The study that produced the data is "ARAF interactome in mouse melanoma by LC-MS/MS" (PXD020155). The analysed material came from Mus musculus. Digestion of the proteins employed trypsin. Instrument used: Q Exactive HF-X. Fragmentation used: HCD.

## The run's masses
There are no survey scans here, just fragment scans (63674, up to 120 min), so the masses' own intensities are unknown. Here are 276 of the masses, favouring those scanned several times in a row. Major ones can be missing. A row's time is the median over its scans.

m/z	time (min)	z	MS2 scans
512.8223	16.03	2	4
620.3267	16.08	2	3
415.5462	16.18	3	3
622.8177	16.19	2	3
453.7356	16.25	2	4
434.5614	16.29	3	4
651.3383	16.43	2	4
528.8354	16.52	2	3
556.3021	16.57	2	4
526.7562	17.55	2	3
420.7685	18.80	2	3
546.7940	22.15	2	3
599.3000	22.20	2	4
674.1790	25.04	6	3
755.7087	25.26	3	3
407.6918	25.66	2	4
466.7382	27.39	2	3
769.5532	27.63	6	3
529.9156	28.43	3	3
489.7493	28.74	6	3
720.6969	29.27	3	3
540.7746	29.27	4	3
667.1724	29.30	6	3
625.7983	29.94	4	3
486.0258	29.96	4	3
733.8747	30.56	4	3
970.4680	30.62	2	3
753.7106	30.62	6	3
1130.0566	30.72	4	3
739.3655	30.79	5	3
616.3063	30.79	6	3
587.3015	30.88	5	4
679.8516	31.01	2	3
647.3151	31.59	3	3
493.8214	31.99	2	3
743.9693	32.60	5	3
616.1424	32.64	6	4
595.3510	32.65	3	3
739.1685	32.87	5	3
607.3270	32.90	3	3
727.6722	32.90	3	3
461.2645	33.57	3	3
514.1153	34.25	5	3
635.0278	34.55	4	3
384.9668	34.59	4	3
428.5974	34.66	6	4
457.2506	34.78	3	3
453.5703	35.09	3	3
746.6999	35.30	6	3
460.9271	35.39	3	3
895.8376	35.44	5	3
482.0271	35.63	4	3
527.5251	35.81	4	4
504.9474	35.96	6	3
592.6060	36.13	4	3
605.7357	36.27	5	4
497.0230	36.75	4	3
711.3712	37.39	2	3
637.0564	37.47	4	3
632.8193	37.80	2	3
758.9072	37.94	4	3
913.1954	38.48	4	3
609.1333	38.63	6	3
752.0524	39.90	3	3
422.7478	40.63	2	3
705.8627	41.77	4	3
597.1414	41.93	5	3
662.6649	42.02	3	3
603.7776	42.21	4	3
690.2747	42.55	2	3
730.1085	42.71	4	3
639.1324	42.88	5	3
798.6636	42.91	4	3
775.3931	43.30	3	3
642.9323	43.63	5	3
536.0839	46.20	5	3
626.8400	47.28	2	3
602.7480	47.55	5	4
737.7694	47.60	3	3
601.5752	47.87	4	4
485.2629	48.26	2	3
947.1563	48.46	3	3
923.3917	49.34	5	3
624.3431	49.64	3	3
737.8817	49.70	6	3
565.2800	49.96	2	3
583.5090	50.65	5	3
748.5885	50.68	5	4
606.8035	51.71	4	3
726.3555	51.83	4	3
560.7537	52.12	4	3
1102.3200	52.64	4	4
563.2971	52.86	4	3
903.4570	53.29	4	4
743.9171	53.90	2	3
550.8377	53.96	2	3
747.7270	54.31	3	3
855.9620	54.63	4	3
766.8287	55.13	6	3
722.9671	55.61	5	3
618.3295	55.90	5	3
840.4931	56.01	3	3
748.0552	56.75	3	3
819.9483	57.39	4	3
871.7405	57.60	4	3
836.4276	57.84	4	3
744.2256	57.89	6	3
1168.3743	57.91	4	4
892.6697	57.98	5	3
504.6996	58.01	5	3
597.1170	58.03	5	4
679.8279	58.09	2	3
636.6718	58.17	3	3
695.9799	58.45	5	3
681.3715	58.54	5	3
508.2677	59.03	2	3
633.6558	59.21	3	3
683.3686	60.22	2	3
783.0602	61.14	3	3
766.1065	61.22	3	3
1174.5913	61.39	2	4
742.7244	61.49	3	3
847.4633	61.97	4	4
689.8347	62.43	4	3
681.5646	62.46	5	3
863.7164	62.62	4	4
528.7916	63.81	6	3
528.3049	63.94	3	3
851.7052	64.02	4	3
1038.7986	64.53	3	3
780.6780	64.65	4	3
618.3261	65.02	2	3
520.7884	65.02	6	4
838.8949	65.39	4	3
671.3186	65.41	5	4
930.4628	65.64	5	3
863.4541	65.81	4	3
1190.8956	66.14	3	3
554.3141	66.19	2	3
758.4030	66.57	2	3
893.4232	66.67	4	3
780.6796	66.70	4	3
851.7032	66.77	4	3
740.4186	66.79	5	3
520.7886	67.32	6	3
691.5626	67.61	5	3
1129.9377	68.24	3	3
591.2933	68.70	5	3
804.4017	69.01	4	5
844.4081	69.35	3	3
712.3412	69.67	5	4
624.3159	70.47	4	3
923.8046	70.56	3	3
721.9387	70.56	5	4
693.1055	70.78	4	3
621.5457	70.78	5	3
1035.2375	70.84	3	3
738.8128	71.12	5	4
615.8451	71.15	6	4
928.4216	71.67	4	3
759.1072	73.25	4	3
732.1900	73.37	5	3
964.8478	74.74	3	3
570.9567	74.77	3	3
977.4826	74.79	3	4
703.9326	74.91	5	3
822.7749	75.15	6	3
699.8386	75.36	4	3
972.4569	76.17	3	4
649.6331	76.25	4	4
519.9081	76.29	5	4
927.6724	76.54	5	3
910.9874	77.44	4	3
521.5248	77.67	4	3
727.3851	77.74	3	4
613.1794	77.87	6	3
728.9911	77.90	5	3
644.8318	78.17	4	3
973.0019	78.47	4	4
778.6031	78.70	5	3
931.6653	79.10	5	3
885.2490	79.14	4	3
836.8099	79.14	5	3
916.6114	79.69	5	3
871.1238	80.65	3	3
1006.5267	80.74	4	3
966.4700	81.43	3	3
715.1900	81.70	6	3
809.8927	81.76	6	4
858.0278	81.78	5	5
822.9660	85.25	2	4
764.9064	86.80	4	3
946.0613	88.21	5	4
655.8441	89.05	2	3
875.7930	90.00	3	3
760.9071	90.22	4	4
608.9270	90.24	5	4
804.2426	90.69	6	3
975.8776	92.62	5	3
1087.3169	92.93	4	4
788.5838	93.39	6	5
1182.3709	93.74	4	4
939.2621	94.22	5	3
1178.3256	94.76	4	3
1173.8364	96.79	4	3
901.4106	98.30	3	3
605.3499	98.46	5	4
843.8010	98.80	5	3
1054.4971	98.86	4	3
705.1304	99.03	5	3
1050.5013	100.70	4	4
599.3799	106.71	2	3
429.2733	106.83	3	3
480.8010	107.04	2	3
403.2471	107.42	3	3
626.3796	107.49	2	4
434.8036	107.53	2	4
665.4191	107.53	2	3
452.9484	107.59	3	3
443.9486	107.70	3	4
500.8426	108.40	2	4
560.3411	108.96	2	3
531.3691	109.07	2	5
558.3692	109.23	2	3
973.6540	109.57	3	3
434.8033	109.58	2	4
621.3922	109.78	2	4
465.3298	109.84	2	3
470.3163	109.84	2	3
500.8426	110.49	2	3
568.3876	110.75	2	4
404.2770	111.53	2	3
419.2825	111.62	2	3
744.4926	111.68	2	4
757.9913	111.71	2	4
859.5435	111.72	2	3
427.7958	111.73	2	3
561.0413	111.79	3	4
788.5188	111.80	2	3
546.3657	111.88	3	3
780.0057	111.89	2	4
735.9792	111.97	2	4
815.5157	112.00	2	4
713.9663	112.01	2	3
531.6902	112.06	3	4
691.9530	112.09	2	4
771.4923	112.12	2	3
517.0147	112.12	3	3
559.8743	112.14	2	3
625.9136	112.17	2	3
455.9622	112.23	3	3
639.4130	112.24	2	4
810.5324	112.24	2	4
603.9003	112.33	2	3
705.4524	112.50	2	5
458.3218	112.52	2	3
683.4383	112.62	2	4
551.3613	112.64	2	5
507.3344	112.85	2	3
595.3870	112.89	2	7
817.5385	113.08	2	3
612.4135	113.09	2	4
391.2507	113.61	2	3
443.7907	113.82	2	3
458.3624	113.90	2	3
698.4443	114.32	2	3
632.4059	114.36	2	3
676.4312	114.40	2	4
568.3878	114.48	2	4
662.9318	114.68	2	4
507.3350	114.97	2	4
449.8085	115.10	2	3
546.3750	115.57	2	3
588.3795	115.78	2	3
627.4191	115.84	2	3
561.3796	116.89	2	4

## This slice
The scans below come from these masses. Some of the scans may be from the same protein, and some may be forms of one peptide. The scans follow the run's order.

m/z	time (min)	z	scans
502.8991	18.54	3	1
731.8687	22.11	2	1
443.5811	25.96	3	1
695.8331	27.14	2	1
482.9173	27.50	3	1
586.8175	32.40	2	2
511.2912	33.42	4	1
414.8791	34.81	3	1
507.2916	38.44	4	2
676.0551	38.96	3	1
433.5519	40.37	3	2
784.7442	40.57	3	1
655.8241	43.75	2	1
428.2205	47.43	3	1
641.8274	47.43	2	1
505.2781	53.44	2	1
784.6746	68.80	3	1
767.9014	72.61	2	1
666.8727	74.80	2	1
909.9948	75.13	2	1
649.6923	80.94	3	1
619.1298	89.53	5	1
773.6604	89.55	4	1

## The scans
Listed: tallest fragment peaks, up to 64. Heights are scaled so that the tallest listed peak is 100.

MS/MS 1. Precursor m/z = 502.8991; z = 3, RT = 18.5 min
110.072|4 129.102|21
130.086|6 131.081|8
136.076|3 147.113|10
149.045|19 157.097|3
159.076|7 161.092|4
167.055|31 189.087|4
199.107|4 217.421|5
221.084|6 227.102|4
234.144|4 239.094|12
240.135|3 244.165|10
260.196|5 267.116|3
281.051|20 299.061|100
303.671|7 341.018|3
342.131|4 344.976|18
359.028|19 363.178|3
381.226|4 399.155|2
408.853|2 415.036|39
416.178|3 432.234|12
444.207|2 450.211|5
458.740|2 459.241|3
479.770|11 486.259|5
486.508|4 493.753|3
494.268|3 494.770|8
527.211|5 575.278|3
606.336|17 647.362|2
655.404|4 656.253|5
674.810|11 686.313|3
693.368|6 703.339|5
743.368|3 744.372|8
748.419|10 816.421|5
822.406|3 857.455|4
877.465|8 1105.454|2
Fragment matches:
y(1) +K: 147.113
y(2) +P: 244.165
y(3) +H: 381.226
y(5) +PQ: 606.336
y(5)++: 303.671
y(6) +S: 693.368
y(7) +E: 822.406
y(12)++: 674.810
y(12)+++: 450.211
b(2) +AS: 159.076
y(1)-H2O: 129.102
y(1)-NH3: 130.086
a(2): 131.081
immonium H: 110.072
Best hit: ASPEDGQESPQHPK, probability 99%
Source protein: Calcineurin-binding protein cabin-1 (Cabin1, G3X8Q1)

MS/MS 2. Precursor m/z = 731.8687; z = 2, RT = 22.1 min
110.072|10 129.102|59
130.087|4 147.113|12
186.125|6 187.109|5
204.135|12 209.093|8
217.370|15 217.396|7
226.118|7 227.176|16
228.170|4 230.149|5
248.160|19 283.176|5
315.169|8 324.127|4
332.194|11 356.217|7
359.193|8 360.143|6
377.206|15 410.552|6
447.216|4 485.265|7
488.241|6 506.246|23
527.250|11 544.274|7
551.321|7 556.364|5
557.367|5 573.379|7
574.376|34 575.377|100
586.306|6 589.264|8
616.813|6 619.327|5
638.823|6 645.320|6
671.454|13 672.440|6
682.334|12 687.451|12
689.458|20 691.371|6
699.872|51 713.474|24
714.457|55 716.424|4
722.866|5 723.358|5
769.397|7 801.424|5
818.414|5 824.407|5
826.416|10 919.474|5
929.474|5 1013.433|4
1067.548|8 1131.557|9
Fragment matches:
y(1) +K: 147.113
y(2) +G: 204.135
y(3) +Q: 332.194
y(4) +D: 447.216
y(5) +P: 544.274
y(6) +T: 645.320
y(7) +R: 801.424
y(8) +Q: 929.474
y(11)++ +SM(ox)L: 638.823
y(12)++ +S: 682.334
b(2) +VS: 187.109
b(7): 818.414
b(8) +T: 919.474
b(10) +PD: 1131.557
y(1)-H2O: 129.102
y(1)-NH3: 130.087
y(2)-H2O: 186.125
y(3)-NH3: 315.169
y(5)-NH3: 527.250
y(10)-H2O++: 586.306
b(10)-CH4SO: 1067.548
p-CH4SO++: 699.872
p-H2O++: 722.866
p-NH3++: 723.358
Best hit: VSSM(ox)LQRTPDQGK, probability 99%
Source protein: Calcineurin-binding protein cabin-1 (Cabin1, G3X8Q1)

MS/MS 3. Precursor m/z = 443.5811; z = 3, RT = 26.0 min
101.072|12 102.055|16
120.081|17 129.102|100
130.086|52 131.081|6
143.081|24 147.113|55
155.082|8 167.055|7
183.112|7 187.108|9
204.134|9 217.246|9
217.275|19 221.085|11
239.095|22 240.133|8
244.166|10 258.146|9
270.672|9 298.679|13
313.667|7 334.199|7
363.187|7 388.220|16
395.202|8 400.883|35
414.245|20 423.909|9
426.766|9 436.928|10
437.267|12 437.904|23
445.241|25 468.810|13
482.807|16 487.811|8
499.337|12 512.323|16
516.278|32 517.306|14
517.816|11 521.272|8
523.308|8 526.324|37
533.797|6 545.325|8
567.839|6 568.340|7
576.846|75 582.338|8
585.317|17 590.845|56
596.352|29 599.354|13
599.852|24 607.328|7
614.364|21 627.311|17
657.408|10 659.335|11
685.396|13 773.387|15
Fragment matches:
y(1) +K: 147.113
y(2) +G: 204.134
y(4) +PS: 388.220
y(5) +G: 445.241
y(6) +A: 516.278
b(4): 414.245
b(6) +LS: 614.364
b(7) +A: 685.396
y(1)-H2O: 129.102
y(1)-NH3: 130.086
y(2)-NH3: 187.108
y(7)-NH3: 627.311
y(7)-H2O++: 313.667
y(12)-H2O++: 521.272
b(6)-H2O: 596.352
b(6)-H2O++: 298.679
b(7)-H2O++: 334.199
a(7): 657.408
p-NH3+++: 437.904
internal LSG-H2O: 240.133
internal LSG: 258.146
immonium Q: 101.072
Best hit: RLSGLSAQAGPSGK, probability 99%
Source protein: Calcineurin-binding protein cabin-1 (Cabin1, G3X8Q1)

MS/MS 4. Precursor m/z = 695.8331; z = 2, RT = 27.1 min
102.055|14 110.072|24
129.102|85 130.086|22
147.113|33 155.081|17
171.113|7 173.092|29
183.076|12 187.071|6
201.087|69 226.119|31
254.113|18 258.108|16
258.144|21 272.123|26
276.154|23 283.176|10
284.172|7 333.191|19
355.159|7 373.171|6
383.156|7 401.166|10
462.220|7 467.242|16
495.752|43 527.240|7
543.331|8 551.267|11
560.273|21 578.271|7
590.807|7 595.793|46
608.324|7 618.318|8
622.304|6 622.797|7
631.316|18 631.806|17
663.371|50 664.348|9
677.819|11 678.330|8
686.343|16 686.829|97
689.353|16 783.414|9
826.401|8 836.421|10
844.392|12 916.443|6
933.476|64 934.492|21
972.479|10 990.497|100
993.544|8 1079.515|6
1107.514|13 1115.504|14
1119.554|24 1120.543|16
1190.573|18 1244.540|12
Fragment matches:
y(1) +K: 147.113
y(2) +E: 276.154
y(4) +GE: 462.220
y(5) +R: 618.318
y(6) +A: 689.353
y(7) +F: 836.421
y(8) +P: 933.476
y(8)++: 467.242
y(9) +G: 990.497
y(9)++: 495.752
y(10) +E: 1119.554
y(10)++: 560.273
y(11) +A: 1190.573
y(11)++: 595.793
y(12)++ +A: 631.316
b(2) +EA: 201.087
b(3) +A: 272.123
b(4) +E: 401.166
b(11): 1115.504
b(12) +E: 1244.540
y(1)-H2O: 129.102
y(1)-NH3: 130.086
y(2)-H2O: 258.144
y(8)-NH3: 916.443
y(9)-H2O: 972.479
y(10)-H2O++: 551.267
y(12)-H2O++: 622.304
y(12)-NH3++: 622.797
b(2)-H2O: 183.076
b(3)-H2O: 254.113
b(4)-H2O: 383.156
a(1): 102.055
a(2): 173.092
a(4): 373.171
p-H2O++: 686.829
internal GP: 155.081
internal EG: 187.071
internal AEG: 258.108
internal AEGP: 355.159
Best hit: EAAEGPFARGEEK, probability 99%
Source protein: Calcineurin-binding protein cabin-1 (Cabin1, G3X8Q1)

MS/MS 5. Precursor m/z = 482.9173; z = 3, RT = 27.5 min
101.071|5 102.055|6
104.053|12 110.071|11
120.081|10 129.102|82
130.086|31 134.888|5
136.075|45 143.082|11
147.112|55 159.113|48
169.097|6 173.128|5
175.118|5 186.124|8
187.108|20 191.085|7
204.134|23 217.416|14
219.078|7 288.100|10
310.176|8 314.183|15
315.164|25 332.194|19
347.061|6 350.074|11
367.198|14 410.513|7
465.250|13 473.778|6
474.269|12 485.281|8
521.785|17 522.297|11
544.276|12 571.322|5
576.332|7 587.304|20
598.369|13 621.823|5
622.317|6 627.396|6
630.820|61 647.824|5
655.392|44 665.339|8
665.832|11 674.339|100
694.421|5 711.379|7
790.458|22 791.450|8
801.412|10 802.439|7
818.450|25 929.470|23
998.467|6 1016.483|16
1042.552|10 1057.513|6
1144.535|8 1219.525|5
Compared with scan 2, this peptide measures about 15.99 Da lighter. The peaks in common include that scan's b(2), y(1), y(2), y(3), y(5), y(7) and y(8). Shifted by that mass, divided by the ion's charge: that scan's b(7) to 802.439, y(11)++ to 630.820, y(12)++ to 674.339.
Fragment matches:
y(1) +K: 147.112
y(2) +G: 204.134
y(3) +Q: 332.194
y(5) +PD: 544.276
y(7) +RT: 801.412
y(8) +Q: 929.470
y(8)++: 465.250
y(9) +L: 1042.552
y(9)++: 521.785
y(10)++ +M: 587.304
y(11)++ +S: 630.820
y(12)++ +S: 674.339
b(2) +VS: 187.108
b(7): 802.439
b(11)++: 622.317
y(1)-H2O: 129.102
y(1)-NH3: 130.086
y(2)-H2O: 186.124
y(3)-H2O: 314.183
y(3)-NH3: 315.164
y(11)-H2O++: 621.823
y(12)-H2O++: 665.339
y(12)-NH3++: 665.832
b(2)-H2O: 169.097
a(2): 159.113
internal SM-CO: 191.085
internal SM: 219.078
immonium Q: 101.071
immonium M: 104.053
Best hit: VSSMLQRTPDQGK, probability 99%
Source protein: Calcineurin-binding protein cabin-1 (Cabin1, G3X8Q1)

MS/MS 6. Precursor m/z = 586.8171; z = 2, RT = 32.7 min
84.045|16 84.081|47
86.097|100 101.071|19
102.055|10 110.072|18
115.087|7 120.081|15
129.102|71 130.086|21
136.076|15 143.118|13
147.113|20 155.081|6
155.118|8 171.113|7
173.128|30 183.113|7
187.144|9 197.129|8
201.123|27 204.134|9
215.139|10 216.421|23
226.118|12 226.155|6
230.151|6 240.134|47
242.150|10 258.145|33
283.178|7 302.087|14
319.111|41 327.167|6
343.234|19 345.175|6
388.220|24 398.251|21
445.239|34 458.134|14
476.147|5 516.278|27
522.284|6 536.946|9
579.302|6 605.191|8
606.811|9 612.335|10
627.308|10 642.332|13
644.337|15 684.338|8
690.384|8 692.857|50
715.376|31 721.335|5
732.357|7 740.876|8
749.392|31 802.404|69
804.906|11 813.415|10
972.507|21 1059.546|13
Against scan 3, this peptide measures about 156.10 Da lighter. The peaks in common include scan 3's y(1), y(2), y(4), y(5) and y(6). Moved by the same mass: scan 3's b(4) to 258.145 (b(3) here).
Fragment matches:
y(1) +K: 147.113
y(2) +G: 204.134
y(4) +PS: 388.220
y(5) +G: 445.239
y(6) +A: 516.278
y(7) +Q: 644.337
y(8) +A: 715.376
y(9) +S: 802.404
y(11) +GL: 972.507
y(12) +S: 1059.546
b(2) +LS: 201.123
b(3) +G: 258.145
y(1)-H2O: 129.102
y(1)-NH3: 130.086
y(7)-NH3: 627.308
b(2)-H2O: 183.113
b(3)-H2O: 240.134
a(2): 173.128
a(3): 230.151
internal GL-CO: 143.118
internal GP: 155.081
internal GL: 171.113
internal AGP: 226.118
internal SGLS: 345.175
immonium Q-NH3: 84.045
immonium K-NH3: 84.081
immonium L/I: 86.097
immonium Q: 101.071
Best hit: LSGLSAQAGPSGK, probability 99%
Source protein: Calcineurin-binding protein cabin-1 (Cabin1, G3X8Q1)

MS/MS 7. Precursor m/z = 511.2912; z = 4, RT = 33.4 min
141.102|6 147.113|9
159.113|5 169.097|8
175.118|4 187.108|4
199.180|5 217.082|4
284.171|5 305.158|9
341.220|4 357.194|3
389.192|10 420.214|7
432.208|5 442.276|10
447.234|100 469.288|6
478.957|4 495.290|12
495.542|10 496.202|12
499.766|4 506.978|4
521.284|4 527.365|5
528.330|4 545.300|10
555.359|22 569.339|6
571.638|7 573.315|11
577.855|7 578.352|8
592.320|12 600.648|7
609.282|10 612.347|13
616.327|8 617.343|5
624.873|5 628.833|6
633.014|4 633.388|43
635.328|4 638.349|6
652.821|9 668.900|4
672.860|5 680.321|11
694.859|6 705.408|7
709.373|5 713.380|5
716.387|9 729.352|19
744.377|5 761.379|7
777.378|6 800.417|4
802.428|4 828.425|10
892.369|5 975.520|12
Fragment matches:
y(1) +K: 147.113
y(4) +SM(ox)D: 496.202
y(5) +L: 609.282
y(6) +A: 680.321
y(7) +P: 777.378
y(7)++: 389.192
y(12)++: 694.859
b(4): 442.276
b(5) +I: 555.359
b(10)++: 569.339
b(11)++ +K: 633.388
y(4)-CH4SO: 432.208
y(6)-CH4SO: 616.327
y(7)-CH4SO: 713.380
y(7)-CH4SO++: 357.194
b(11)-NH3++: 624.873
a(5): 527.365
p-CH4SO++++: 495.290
internal PRTEK: 612.347
p-CH4SO++++ M+1: 495.542
Best hit: RIATIVPRTEKPALSM(ox)DK, probability 99%
Source protein: Calcineurin-binding protein cabin-1 (Cabin1, G3X8Q1)
Looks chimeric with: REELSNVLAAM(ox)RK [z=3] - y(4) 521.284, y(5) 592.320, y(6) 705.408, b(6) 729.352

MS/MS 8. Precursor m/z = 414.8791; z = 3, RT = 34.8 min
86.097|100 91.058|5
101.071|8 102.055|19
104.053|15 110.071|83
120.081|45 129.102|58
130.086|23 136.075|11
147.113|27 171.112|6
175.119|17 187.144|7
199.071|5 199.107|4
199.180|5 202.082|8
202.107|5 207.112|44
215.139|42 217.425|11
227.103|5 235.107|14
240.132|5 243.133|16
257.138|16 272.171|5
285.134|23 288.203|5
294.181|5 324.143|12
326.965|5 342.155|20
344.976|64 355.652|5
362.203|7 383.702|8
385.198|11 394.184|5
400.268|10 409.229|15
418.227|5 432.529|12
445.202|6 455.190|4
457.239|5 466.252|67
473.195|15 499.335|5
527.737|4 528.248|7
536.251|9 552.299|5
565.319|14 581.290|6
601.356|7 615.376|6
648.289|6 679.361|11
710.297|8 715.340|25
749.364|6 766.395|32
Fragment matches:
y(1) +R: 175.119
y(3) +PH: 409.229
y(4) +G: 466.252
y(5) +V: 565.319
y(6) +N: 679.361
y(7) +S: 766.395
y(7)++: 383.702
y(8)++ +F: 457.239
b(2) +LE: 243.133
y(7)-NH3: 749.364
a(2): 215.139
internal SN: 202.082
internal SF-CO: 207.112
internal SF: 235.107
immonium L/I: 86.097
immonium E: 102.055
immonium H: 110.071
immonium F: 120.081
Best hit: LESFSNVGPHR, probability 99%
Source protein: Calcineurin-binding protein cabin-1 (Cabin1, G3X8Q1)

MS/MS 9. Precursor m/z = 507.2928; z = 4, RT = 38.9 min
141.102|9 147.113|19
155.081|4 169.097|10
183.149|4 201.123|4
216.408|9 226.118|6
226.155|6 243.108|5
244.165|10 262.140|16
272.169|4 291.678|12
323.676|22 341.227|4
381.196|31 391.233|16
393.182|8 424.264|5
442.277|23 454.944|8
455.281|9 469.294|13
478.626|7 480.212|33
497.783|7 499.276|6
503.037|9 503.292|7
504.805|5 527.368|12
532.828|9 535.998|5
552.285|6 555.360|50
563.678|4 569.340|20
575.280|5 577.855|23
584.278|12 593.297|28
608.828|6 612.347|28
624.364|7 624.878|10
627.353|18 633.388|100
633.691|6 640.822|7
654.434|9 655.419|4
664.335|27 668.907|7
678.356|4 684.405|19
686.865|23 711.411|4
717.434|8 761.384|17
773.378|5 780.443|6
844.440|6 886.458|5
Compared with scan 7, the neutral mass is about 15.99 Da lighter. Shared peaks include that scan's b(4), b(5), b(10)++, b(11)++ and y(1). Shifted by that mass, divided by the ion's charge: scan 7's y(4) to 480.212, y(5) to 593.297, y(6) to 664.335, y(7) to 761.384, y(7)++ to 381.196.
Fragment matches:
y(1) +K: 147.113
y(2) +D: 262.140
y(3) +M: 393.182
y(4) +S: 480.212
y(5) +L: 593.297
y(6) +A: 664.335
y(7) +P: 761.384
y(7)++: 381.196
y(12)++: 686.865
b(3) +RIA: 341.227
b(4) +T: 442.277
b(5) +I: 555.360
b(6) +V: 654.434
b(10)++: 569.340
b(11)++ +K: 633.388
b(12)+++ +P: 454.944
b(13)++ +A: 717.434
b(13)+++: 478.626
b(17)+++: 627.353
y(5)-H2O: 575.280
y(12)-NH3++: 678.356
b(4)-H2O: 424.264
b(11)-NH3++: 624.878
a(5): 527.368
p-NH3++++: 503.037
internal PA-CO: 141.102
internal PA: 169.097
internal LS: 201.123
internal KP: 226.155
internal PRTEK: 612.347
b(12)+++ M+1: 455.281
p-NH3++++ M+1: 503.292
Best hit: RIATIVPRTEKPALSMDK, probability 99%
Source protein: Calcineurin-binding protein cabin-1 (Cabin1, G3X8Q1)

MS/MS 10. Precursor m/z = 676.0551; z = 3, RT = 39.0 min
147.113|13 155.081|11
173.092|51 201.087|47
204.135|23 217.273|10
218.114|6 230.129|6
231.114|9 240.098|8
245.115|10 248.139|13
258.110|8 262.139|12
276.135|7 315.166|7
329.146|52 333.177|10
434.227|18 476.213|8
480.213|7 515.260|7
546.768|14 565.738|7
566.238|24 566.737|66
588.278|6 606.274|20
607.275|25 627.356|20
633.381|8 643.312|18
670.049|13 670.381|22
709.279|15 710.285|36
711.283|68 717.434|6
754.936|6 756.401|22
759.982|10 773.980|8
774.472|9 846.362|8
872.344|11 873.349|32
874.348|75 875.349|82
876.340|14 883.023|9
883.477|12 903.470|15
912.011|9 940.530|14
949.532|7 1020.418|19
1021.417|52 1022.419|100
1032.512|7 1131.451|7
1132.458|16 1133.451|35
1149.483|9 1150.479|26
Same neutral mass as scan 9, at another charge and at about the same time. The peaks in common include scan 9's b(11)++, b(13)++, y(1), y(2) and y(4).
Fragment matches:
y(1) +K: 147.113
y(2) +D: 262.139
y(4) +SM: 480.213
b(11)++: 633.381
b(13)++ +PA: 717.434
b(14)++ +L: 773.980
b(16)++ +SM: 883.023
b(17)++ +D: 940.530
y(2)-NH3: 245.115
p-H2O+++: 670.049
p-NH3+++: 670.381
Best hit: RIATIVPRTEKPALSMDK, probability 90%
Source protein: Calcineurin-binding protein cabin-1 (Cabin1, G3X8Q1)
Looks chimeric with: KPM(ox)SQEEM(ox)EFIQRGGPE [z=3] - y(5) 515.260, b(5) 588.278, y(7) 756.401, b(7) 846.362, y(8) 903.470, y(9) 1032.512

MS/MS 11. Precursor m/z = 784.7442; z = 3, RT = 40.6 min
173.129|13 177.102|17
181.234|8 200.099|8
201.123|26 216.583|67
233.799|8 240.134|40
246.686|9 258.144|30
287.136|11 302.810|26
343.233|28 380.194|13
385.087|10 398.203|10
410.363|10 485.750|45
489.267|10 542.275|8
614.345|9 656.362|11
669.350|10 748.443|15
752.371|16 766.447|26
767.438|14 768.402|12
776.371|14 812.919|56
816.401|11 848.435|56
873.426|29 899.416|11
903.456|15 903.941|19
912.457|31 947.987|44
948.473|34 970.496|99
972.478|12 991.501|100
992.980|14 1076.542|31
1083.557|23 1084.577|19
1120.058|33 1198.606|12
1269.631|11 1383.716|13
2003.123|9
Relative to scan 6, the neutral mass is about 1179.59 Da heavier. Shared peaks include scan 6's b(2) and b(3). Shifted by that mass: that scan's y(2) to 1383.716 (y(13) here).
Fragment matches:
y(8): 873.426
y(9) +P: 970.496
y(9)++: 485.750
y(11) +DL: 1198.606
y(13) +GK: 1383.716
y(16)++ +GPS: 812.919
y(17)++ +A: 848.435
y(18)++ +Q: 912.457
y(19)++ +A: 947.987
y(20)++ +S: 991.501
y(22)++ +GL: 1076.542
y(23)++ +S: 1120.058
b(2) +LS: 201.123
b(3) +G: 258.144
b(14): 1269.631
y(18)-H2O++: 903.456
y(18)-NH3++: 903.941
b(3)-H2O: 240.134
b(9)-NH3: 768.402
a(2): 173.129
internal SAQ: 287.136
Best hit: LSGLSAQAGPSGKDLPGPTEERGK, probability 99%
Source protein: Calcineurin-binding protein cabin-1 (Cabin1, G3X8Q1)

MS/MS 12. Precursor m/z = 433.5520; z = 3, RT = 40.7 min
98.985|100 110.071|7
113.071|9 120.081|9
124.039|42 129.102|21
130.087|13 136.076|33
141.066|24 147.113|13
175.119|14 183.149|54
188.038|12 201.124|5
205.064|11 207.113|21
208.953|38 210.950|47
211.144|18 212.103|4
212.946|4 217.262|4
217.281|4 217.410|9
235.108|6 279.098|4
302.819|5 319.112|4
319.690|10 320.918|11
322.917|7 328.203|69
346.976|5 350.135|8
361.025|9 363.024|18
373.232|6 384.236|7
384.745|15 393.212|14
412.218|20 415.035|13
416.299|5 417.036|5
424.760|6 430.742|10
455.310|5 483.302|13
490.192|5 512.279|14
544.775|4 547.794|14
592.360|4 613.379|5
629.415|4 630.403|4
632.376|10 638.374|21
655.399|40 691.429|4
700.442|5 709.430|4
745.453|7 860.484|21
Fragment matches:
y(1) +K: 147.113
y(5): 632.376
y(6) +L: 745.453
y(6)++: 373.232
y(7) +D: 860.484
y(7)++: 430.742
y(8)++ +Y: 512.279
y(9)++ +A: 547.794
b(2) +GM(ox): 205.064
y(1)-H2O: 129.102
y(1)-NH3: 130.087
b(2)-CH4SO: 141.066
b(3)-CH4SO: 212.103
b(5)-CH4SO: 490.192
p-CH4SO+++: 412.218
immonium Y: 136.076
Best hit: GM(ox)AYDLSRIEK, probability 99%
Source protein: Calcineurin-binding protein cabin-1 (Cabin1, G3X8Q1)

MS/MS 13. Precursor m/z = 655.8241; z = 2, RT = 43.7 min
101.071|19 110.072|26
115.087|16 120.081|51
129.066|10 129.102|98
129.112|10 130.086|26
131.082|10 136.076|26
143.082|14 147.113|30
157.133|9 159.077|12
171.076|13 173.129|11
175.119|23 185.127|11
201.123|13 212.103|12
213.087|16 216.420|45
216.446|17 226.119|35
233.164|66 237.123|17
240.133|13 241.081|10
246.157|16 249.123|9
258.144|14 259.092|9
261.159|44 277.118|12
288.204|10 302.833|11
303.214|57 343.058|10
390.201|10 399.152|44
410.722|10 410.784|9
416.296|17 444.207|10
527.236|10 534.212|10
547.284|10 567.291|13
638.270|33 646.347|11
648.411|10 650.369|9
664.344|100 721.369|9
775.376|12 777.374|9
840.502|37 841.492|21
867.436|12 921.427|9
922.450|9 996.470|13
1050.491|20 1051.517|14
Fragment matches:
y(1) +K: 147.113
y(2) +R: 303.214
y(3) +L: 416.296
y(4) +C(triox): 567.291
y(5) +P: 664.344
y(8) +EEQ: 1050.491
b(2) +IF: 261.159
b(3) +E: 390.201
y(1)-H2O: 129.102
y(1)-NH3: 130.086
y(6)-NH3: 775.376
a(2): 233.164
immonium Q: 101.071
immonium F: 120.081
immonium R: 129.112
Best hit: IFEEQPC(triox)LRK, probability 90%
Source protein: Calcineurin-binding protein cabin-1 (Cabin1, G3X8Q1)

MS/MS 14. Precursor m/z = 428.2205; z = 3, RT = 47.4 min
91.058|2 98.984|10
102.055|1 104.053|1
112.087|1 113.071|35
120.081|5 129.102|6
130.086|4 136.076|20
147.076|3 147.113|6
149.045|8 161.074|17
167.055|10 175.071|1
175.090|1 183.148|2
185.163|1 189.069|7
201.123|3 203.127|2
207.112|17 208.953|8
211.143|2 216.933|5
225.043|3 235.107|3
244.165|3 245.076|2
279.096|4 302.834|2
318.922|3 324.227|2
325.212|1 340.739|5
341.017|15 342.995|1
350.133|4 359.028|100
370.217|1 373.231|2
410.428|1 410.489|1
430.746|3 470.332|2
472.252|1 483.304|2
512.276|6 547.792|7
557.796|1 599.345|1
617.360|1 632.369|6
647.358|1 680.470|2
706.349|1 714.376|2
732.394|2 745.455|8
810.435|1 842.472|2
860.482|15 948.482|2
Against scan 12, the neutral mass is about 15.99 Da lighter. Recurring here: that scan's y(1), y(5), y(6), y(6)++, y(7), y(7)++, y(8)++ and y(9)++. Shifted by that mass: that scan's b(2) to 189.069.
Fragment matches:
y(1) +K: 147.113
y(5): 632.369
y(6) +L: 745.455
y(6)++: 373.231
y(7) +D: 860.482
y(7)++: 430.746
y(8)++ +Y: 512.276
y(9)++ +A: 547.792
b(2) +GM: 189.069
y(1)-H2O: 129.102
y(1)-NH3: 130.086
y(7)-H2O: 842.472
a(2): 161.074
internal AYD: 350.133
internal DLSR: 472.252
immonium E: 102.055
immonium M: 104.053
immonium R-NH3: 112.087
immonium Y: 136.076
Best hit: GMAYDLSRIEK, probability 99%
Source protein: Calcineurin-binding protein cabin-1 (Cabin1, G3X8Q1)

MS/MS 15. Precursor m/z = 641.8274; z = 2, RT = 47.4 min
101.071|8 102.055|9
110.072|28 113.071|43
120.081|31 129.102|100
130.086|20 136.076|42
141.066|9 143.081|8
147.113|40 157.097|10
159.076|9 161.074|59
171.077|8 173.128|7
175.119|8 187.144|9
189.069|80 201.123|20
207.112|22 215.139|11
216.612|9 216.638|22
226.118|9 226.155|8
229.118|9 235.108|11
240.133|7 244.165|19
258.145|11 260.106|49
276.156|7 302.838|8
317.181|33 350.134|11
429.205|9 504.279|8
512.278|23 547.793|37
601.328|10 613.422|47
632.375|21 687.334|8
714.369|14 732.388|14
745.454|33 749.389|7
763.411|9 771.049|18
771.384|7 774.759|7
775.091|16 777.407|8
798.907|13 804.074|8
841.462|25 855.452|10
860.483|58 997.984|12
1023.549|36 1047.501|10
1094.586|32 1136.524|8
The same neutral mass as scan 14, at another charge and at about the same time. Shared peaks include scan 14's b(2), y(1), y(5), y(6), y(7), y(8)++ and y(9)++.
Fragment matches:
y(1) +K: 147.113
y(2) +E: 276.156
y(5) +SRI: 632.375
y(6) +L: 745.454
y(7) +D: 860.483
y(8) +Y: 1023.549
y(8)++: 512.278
y(9) +A: 1094.586
y(9)++: 547.793
b(2) +GM: 189.069
b(3) +A: 260.106
b(10): 1136.524
y(1)-H2O: 129.102
y(1)-NH3: 130.086
y(2)-H2O: 258.145
a(2): 161.074
internal LS-CO: 173.128
internal LS: 201.123
internal AY-CO: 207.112
internal DL: 229.118
internal AY: 235.108
internal AYD: 350.134
immonium E: 102.055
immonium Y: 136.076
Best hit: GMAYDLSRIEK, probability 99%
Source protein: Calcineurin-binding protein cabin-1 (Cabin1, G3X8Q1)

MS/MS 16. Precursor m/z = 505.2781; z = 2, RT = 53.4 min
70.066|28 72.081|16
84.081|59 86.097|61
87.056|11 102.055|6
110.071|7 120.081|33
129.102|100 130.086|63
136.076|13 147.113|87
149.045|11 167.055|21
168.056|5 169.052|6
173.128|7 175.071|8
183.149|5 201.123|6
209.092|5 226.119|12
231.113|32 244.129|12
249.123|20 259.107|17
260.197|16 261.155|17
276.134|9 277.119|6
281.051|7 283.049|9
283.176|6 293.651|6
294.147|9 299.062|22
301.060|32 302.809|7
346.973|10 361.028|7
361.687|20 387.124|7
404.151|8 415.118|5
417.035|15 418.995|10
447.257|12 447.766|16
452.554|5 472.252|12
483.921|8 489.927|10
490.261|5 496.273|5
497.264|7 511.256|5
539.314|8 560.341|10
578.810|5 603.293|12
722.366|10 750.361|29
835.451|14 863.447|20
Fragment matches:
y(1) +K: 147.113
y(2) +L: 260.197
y(7)++: 447.766
b(4): 472.252
b(5) +M: 603.293
b(6) +F: 750.361
b(7) +L: 863.447
y(1)-H2O: 129.102
y(1)-NH3: 130.086
a(2): 175.071
a(6): 722.366
a(7): 835.451
p-H2O++: 496.273
immonium K-NH3: 84.081
immonium L/I: 86.097
immonium F: 120.081
Best hit: DSLRMFLK, probability 99%
Source protein: Calcineurin-binding protein cabin-1 (Cabin1, G3X8Q1)

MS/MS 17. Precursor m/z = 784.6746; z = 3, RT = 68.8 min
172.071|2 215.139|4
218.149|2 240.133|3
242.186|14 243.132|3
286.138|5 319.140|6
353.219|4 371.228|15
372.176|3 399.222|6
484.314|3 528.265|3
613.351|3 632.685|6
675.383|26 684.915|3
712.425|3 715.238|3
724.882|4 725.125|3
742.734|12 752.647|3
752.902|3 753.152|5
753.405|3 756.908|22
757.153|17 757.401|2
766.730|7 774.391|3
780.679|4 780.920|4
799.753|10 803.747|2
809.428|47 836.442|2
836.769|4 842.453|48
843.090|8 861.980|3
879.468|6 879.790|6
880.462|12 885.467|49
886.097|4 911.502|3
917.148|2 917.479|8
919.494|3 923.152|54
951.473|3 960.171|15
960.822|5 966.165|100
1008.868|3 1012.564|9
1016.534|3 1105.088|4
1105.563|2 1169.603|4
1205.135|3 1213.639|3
Fragment matches:
y(2) +AK: 218.149
y(7): 774.391
Best hit: LDPEEEDDPFNNYEVQAEAK, probability 60%
Source protein: Calcineurin-binding protein cabin-1 (Cabin1, G3X8Q1), if the peptide is right

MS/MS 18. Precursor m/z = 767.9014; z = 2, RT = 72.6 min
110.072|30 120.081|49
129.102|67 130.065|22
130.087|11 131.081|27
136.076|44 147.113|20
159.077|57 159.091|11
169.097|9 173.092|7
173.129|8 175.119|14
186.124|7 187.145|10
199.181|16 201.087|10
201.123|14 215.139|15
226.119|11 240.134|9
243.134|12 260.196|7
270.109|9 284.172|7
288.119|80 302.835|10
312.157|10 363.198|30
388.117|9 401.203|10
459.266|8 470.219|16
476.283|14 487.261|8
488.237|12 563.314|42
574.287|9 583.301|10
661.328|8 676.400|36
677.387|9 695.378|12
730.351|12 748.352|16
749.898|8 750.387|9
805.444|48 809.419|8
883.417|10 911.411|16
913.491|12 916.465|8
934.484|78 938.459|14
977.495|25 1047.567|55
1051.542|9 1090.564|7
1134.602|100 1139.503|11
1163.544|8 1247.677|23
Fragment matches:
y(1) +R: 175.119
y(3) +ST: 363.198
y(4) +I: 476.283
y(5) +S: 563.314
y(6) +L: 676.400
y(7) +E: 805.444
y(8) +E: 934.484
y(9) +L: 1047.567
y(10) +S: 1134.602
y(11) +L: 1247.677
b(2) +SA: 159.077
b(3) +E: 288.119
b(4) +L: 401.203
b(5) +S: 488.237
y(8)-H2O: 916.465
b(3)-H2O: 270.109
b(5)-H2O: 470.219
b(6)-H2O: 583.301
a(2): 131.081
internal AE-CO: 173.092
internal LS-CO: 173.129
internal AE: 201.087
internal LS: 201.123
internal EL-CO: 215.139
internal EL: 243.134
Best hit: SAELSLEELSISTR, probability 99%
Source protein: Calcineurin-binding protein cabin-1 (Cabin1, G3X8Q1)

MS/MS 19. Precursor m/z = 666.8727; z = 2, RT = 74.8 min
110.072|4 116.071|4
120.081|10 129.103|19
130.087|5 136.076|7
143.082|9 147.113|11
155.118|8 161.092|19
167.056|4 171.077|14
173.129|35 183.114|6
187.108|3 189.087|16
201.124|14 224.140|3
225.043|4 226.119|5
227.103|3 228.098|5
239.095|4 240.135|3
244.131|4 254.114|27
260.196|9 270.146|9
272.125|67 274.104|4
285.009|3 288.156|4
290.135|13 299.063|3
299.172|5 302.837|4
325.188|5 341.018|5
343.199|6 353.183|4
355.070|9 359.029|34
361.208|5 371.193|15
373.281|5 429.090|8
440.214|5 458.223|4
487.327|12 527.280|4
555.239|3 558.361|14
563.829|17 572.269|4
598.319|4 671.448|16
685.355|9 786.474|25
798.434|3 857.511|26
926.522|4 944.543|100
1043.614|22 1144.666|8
Fragment matches:
y(1) +K: 147.113
y(2) +L: 260.196
y(3) +L: 373.281
y(4) +N: 487.327
y(5) +A: 558.361
y(6) +L: 671.448
y(7) +D: 786.474
y(8) +A: 857.511
y(9) +S: 944.543
y(10) +V: 1043.614
y(11) +T: 1144.666
b(2) +TS: 189.087
b(3) +T: 290.135
y(1)-H2O: 129.103
y(1)-NH3: 130.087
y(11)-H2O++: 563.829
b(2)-H2O: 171.077
b(3)-H2O: 272.125
b(4)-H2O: 371.193
b(5)-H2O: 458.223
a(2): 161.092
internal TV-CO: 173.129
internal TV-H2O: 183.114
internal VS: 187.108
internal TV: 201.124
internal STV-H2O: 270.146
internal SAD: 274.104
internal STV: 288.156
internal LAN: 299.172
Best hit: TSTVSADLANLLK, probability 99%
Source protein: Calcineurin-binding protein cabin-1 (Cabin1, G3X8Q1)

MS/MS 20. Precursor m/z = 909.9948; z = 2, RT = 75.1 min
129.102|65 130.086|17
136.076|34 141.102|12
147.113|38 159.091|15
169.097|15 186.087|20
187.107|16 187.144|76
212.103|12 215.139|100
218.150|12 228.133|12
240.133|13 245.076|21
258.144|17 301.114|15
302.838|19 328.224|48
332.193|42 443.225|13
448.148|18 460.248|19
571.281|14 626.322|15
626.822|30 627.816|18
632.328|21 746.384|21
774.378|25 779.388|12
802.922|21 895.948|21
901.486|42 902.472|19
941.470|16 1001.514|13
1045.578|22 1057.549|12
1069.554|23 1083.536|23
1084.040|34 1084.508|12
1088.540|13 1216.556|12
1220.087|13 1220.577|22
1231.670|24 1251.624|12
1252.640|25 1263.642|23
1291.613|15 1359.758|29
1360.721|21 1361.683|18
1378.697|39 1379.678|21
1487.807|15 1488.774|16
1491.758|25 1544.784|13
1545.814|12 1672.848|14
Fragment matches:
y(1) +K: 147.113
y(3) +GQ: 332.193
y(4) +Q: 460.248
y(6) +WQ: 774.378
y(10): 1263.642
y(10)++: 632.328
y(11) +D: 1378.697
y(12) +L: 1491.758
y(12)++: 746.384
y(13)++ +L: 802.922
b(2) +TL: 215.139
b(3) +L: 328.224
b(9): 1045.578
b(10) +W: 1231.670
b(11) +Q: 1359.758
b(12) +Q: 1487.807
b(13) +G: 1544.784
b(14) +Q: 1672.848
y(1)-H2O: 129.102
y(1)-NH3: 130.086
y(2)-NH3: 258.144
y(4)-NH3: 443.225
y(5)-NH3: 571.281
y(11)-NH3: 1361.683
a(2): 187.144
p-NH3++: 901.486
internal QG: 186.087
immonium Y: 136.076
immonium W: 159.091
Best hit: TLLLDAYRVWQQGQK, probability 99%
Source protein: Calcineurin-binding protein cabin-1 (Cabin1, G3X8Q1)

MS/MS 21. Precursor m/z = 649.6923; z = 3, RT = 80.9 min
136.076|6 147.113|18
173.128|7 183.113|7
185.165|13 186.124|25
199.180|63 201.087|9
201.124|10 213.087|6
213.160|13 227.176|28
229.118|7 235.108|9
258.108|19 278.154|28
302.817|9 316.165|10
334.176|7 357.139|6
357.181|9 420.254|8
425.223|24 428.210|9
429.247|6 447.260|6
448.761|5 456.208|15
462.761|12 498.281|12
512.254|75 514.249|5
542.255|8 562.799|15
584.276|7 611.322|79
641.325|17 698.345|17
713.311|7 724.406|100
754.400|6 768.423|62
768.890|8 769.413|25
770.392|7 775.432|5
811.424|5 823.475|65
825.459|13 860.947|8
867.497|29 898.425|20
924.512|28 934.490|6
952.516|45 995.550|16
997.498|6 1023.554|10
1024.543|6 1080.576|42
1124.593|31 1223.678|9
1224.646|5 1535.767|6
Fragment matches:
y(1) +K: 147.113
y(2) +M: 278.154
y(3) +F: 425.223
y(4) +S: 512.254
y(5) +V: 611.322
y(6) +L: 724.406
y(7) +V: 823.475
y(8) +E: 952.516
y(9) +A: 1023.554
y(10) +G: 1080.576
y(15): 1535.767
y(17)++ +GK: 860.947
b(2) +LL: 227.176
b(8): 768.423
b(9) +V: 867.497
b(10) +G: 924.512
b(10)++: 462.761
b(11) +A: 995.550
b(11)++: 498.281
b(12) +E: 1124.593
b(12)++: 562.799
a(2): 199.180
internal VL-CO: 185.165
internal GK: 186.124
internal AE: 201.087
internal EV-CO: 201.124
internal PD: 213.087
internal VL: 213.160
internal EV: 229.118
internal SF: 235.108
internal GAE: 258.108
internal VSF-H2O: 316.165
internal VSF: 334.176
internal PDSG: 357.139
internal KPDS: 428.210
internal LVSF: 447.260
internal PDSGV: 456.208
Best hit: LLGKPDSGVGAEVLVSFMK, probability 99%
Source protein: Calcineurin-binding protein cabin-1 (Cabin1, G3X8Q1)

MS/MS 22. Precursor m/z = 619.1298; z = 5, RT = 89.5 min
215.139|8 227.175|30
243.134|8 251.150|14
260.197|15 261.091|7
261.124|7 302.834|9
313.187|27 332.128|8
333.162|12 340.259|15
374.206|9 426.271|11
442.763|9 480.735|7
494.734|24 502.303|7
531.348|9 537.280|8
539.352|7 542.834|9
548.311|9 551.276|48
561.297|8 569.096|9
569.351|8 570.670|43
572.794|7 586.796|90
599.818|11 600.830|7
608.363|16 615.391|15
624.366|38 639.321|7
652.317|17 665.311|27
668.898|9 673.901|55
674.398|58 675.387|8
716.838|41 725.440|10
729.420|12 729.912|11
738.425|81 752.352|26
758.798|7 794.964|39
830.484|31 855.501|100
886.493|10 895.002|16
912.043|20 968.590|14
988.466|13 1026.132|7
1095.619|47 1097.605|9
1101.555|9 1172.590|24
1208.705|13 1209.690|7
Fragment matches:
y(2) +LK: 260.197
y(5) +ASI: 531.348
y(9)++: 542.834
y(10)++ +Y: 624.366
y(11)++ +V: 673.901
y(12)++ +E: 738.425
y(13)++ +L: 794.964
y(14)++ +A: 830.484
y(15)++ +E: 895.002
b(2) +IH: 251.150
b(4) +YH: 551.276
b(5) +N: 665.311
b(5)++: 333.162
b(8) +PPE: 988.466
b(8)++: 494.734
b(9) +L: 1101.555
b(10) +A: 1172.590
b(10)++: 586.796
b(11)++ +M: 652.317
b(12)++ +E: 716.838
b(13)++ +A: 752.352
y(12)-H2O++: 729.420
y(12)-NH3++: 729.912
y(15)-NH3++: 886.493
internal EL-CO: 215.139
internal IL: 227.175
internal EL: 243.134
internal ME: 261.091
internal AME: 332.128
internal PPELAM: 639.321
y(11)++ M+1: 674.398
Best hit: IHYHNPPELAMEALEVYFRLHASILK, probability 99%
Source protein: Calcineurin-binding protein cabin-1 (Cabin1, G3X8Q1)

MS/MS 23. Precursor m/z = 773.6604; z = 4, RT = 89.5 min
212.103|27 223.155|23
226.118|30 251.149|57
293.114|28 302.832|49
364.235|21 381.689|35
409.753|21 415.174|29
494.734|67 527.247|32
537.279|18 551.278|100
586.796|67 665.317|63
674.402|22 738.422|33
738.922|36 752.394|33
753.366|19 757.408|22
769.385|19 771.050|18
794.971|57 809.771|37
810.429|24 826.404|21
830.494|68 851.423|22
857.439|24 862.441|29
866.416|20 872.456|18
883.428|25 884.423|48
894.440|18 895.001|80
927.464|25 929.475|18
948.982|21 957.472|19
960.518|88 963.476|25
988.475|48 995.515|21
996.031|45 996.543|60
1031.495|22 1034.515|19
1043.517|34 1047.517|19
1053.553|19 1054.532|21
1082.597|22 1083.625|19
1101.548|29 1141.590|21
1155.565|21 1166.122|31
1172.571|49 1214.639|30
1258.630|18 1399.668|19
Same neutral mass as scan 22, at another charge and at about the same time. Recurring here: that scan's b(8)++, b(9), b(10), b(10)++, y(12)++, y(13)++, y(14)++ and y(15)++.
Fragment matches:
y(12)++: 738.422
y(13)++ +L: 794.971
y(14)++ +A: 830.494
y(15)++ +E: 895.001
y(16)++ +M: 960.518
y(17)++ +A: 996.031
y(21)+++: 809.771
b(2) +IH: 251.149
b(4) +YH: 551.278
b(5) +N: 665.317
b(6)++ +P: 381.689
b(8) +PE: 988.475
b(8)++: 494.734
b(9) +L: 1101.548
b(10) +A: 1172.571
b(10)++: 586.796
b(19)+++: 771.050
b(10)-NH3: 1155.565
a(2): 223.155
internal NP: 212.103
internal YHN: 415.174
y(12)++ M+1: 738.922
Best hit: IHYHNPPELAMEALEVYFRLHASILK, probability 90%
Source protein: Calcineurin-binding protein cabin-1 (Cabin1, G3X8Q1)

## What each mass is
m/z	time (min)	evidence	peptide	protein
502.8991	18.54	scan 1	ASPEDGQESPQHPK	Cabin1
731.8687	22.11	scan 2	VSSM(ox)LQRTPDQGK	Cabin1
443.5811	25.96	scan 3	RLSGLSAQAGPSGK	Cabin1
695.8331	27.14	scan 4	EAAEGPFARGEEK	Cabin1
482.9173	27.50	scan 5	VSSMLQRTPDQGK	Cabin1
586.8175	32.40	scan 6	LSGLSAQAGPSGK	Cabin1
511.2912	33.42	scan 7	RIATIVPRTEKPALSM(ox)DK	Cabin1
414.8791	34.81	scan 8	LESFSNVGPHR	Cabin1
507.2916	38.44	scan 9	RIATIVPRTEKPALSMDK	Cabin1
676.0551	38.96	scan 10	RIATIVPRTEKPALSMDK	Cabin1
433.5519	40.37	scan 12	GM(ox)AYDLSRIEK	Cabin1
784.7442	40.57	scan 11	LSGLSAQAGPSGKDLPGPTEERGK	Cabin1
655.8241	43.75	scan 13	IFEEQPC(triox)LRK	Cabin1
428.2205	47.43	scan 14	GMAYDLSRIEK	Cabin1
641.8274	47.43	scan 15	GMAYDLSRIEK	Cabin1
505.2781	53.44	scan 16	DSLRMFLK	Cabin1
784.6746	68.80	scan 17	LDPEEEDDPFNNYEVQAEAK (uncertain)	Cabin1, if the peptide is right
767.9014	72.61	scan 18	SAELSLEELSISTR	Cabin1
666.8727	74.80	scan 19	TSTVSADLANLLK	Cabin1
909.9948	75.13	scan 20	TLLLDAYRVWQQGQK	Cabin1
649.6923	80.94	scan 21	LLGKPDSGVGAEVLVSFMK	Cabin1
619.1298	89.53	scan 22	IHYHNPPELAMEALEVYFRLHASILK	Cabin1
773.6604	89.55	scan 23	IHYHNPPELAMEALEVYFRLHASILK	Cabin1

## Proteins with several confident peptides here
- Scans 1, 2, 3, 4, 5, 6, 7, 8, 9, 10, 11, 12, 13, 14, 15, 16, 18, 19, 20, 21, 22 and 23: 16 peptides of Calcineurin-binding protein cabin-1 (Cabin1, G3X8Q1). These scans cover residues 201-218, 445-455, 998-1028, 1248-1305, 1411-1435, 1625-1637, 1694-1707, 1794-1807 and 1859-1884 of its 2187 residues. Scan 17 may belong here too.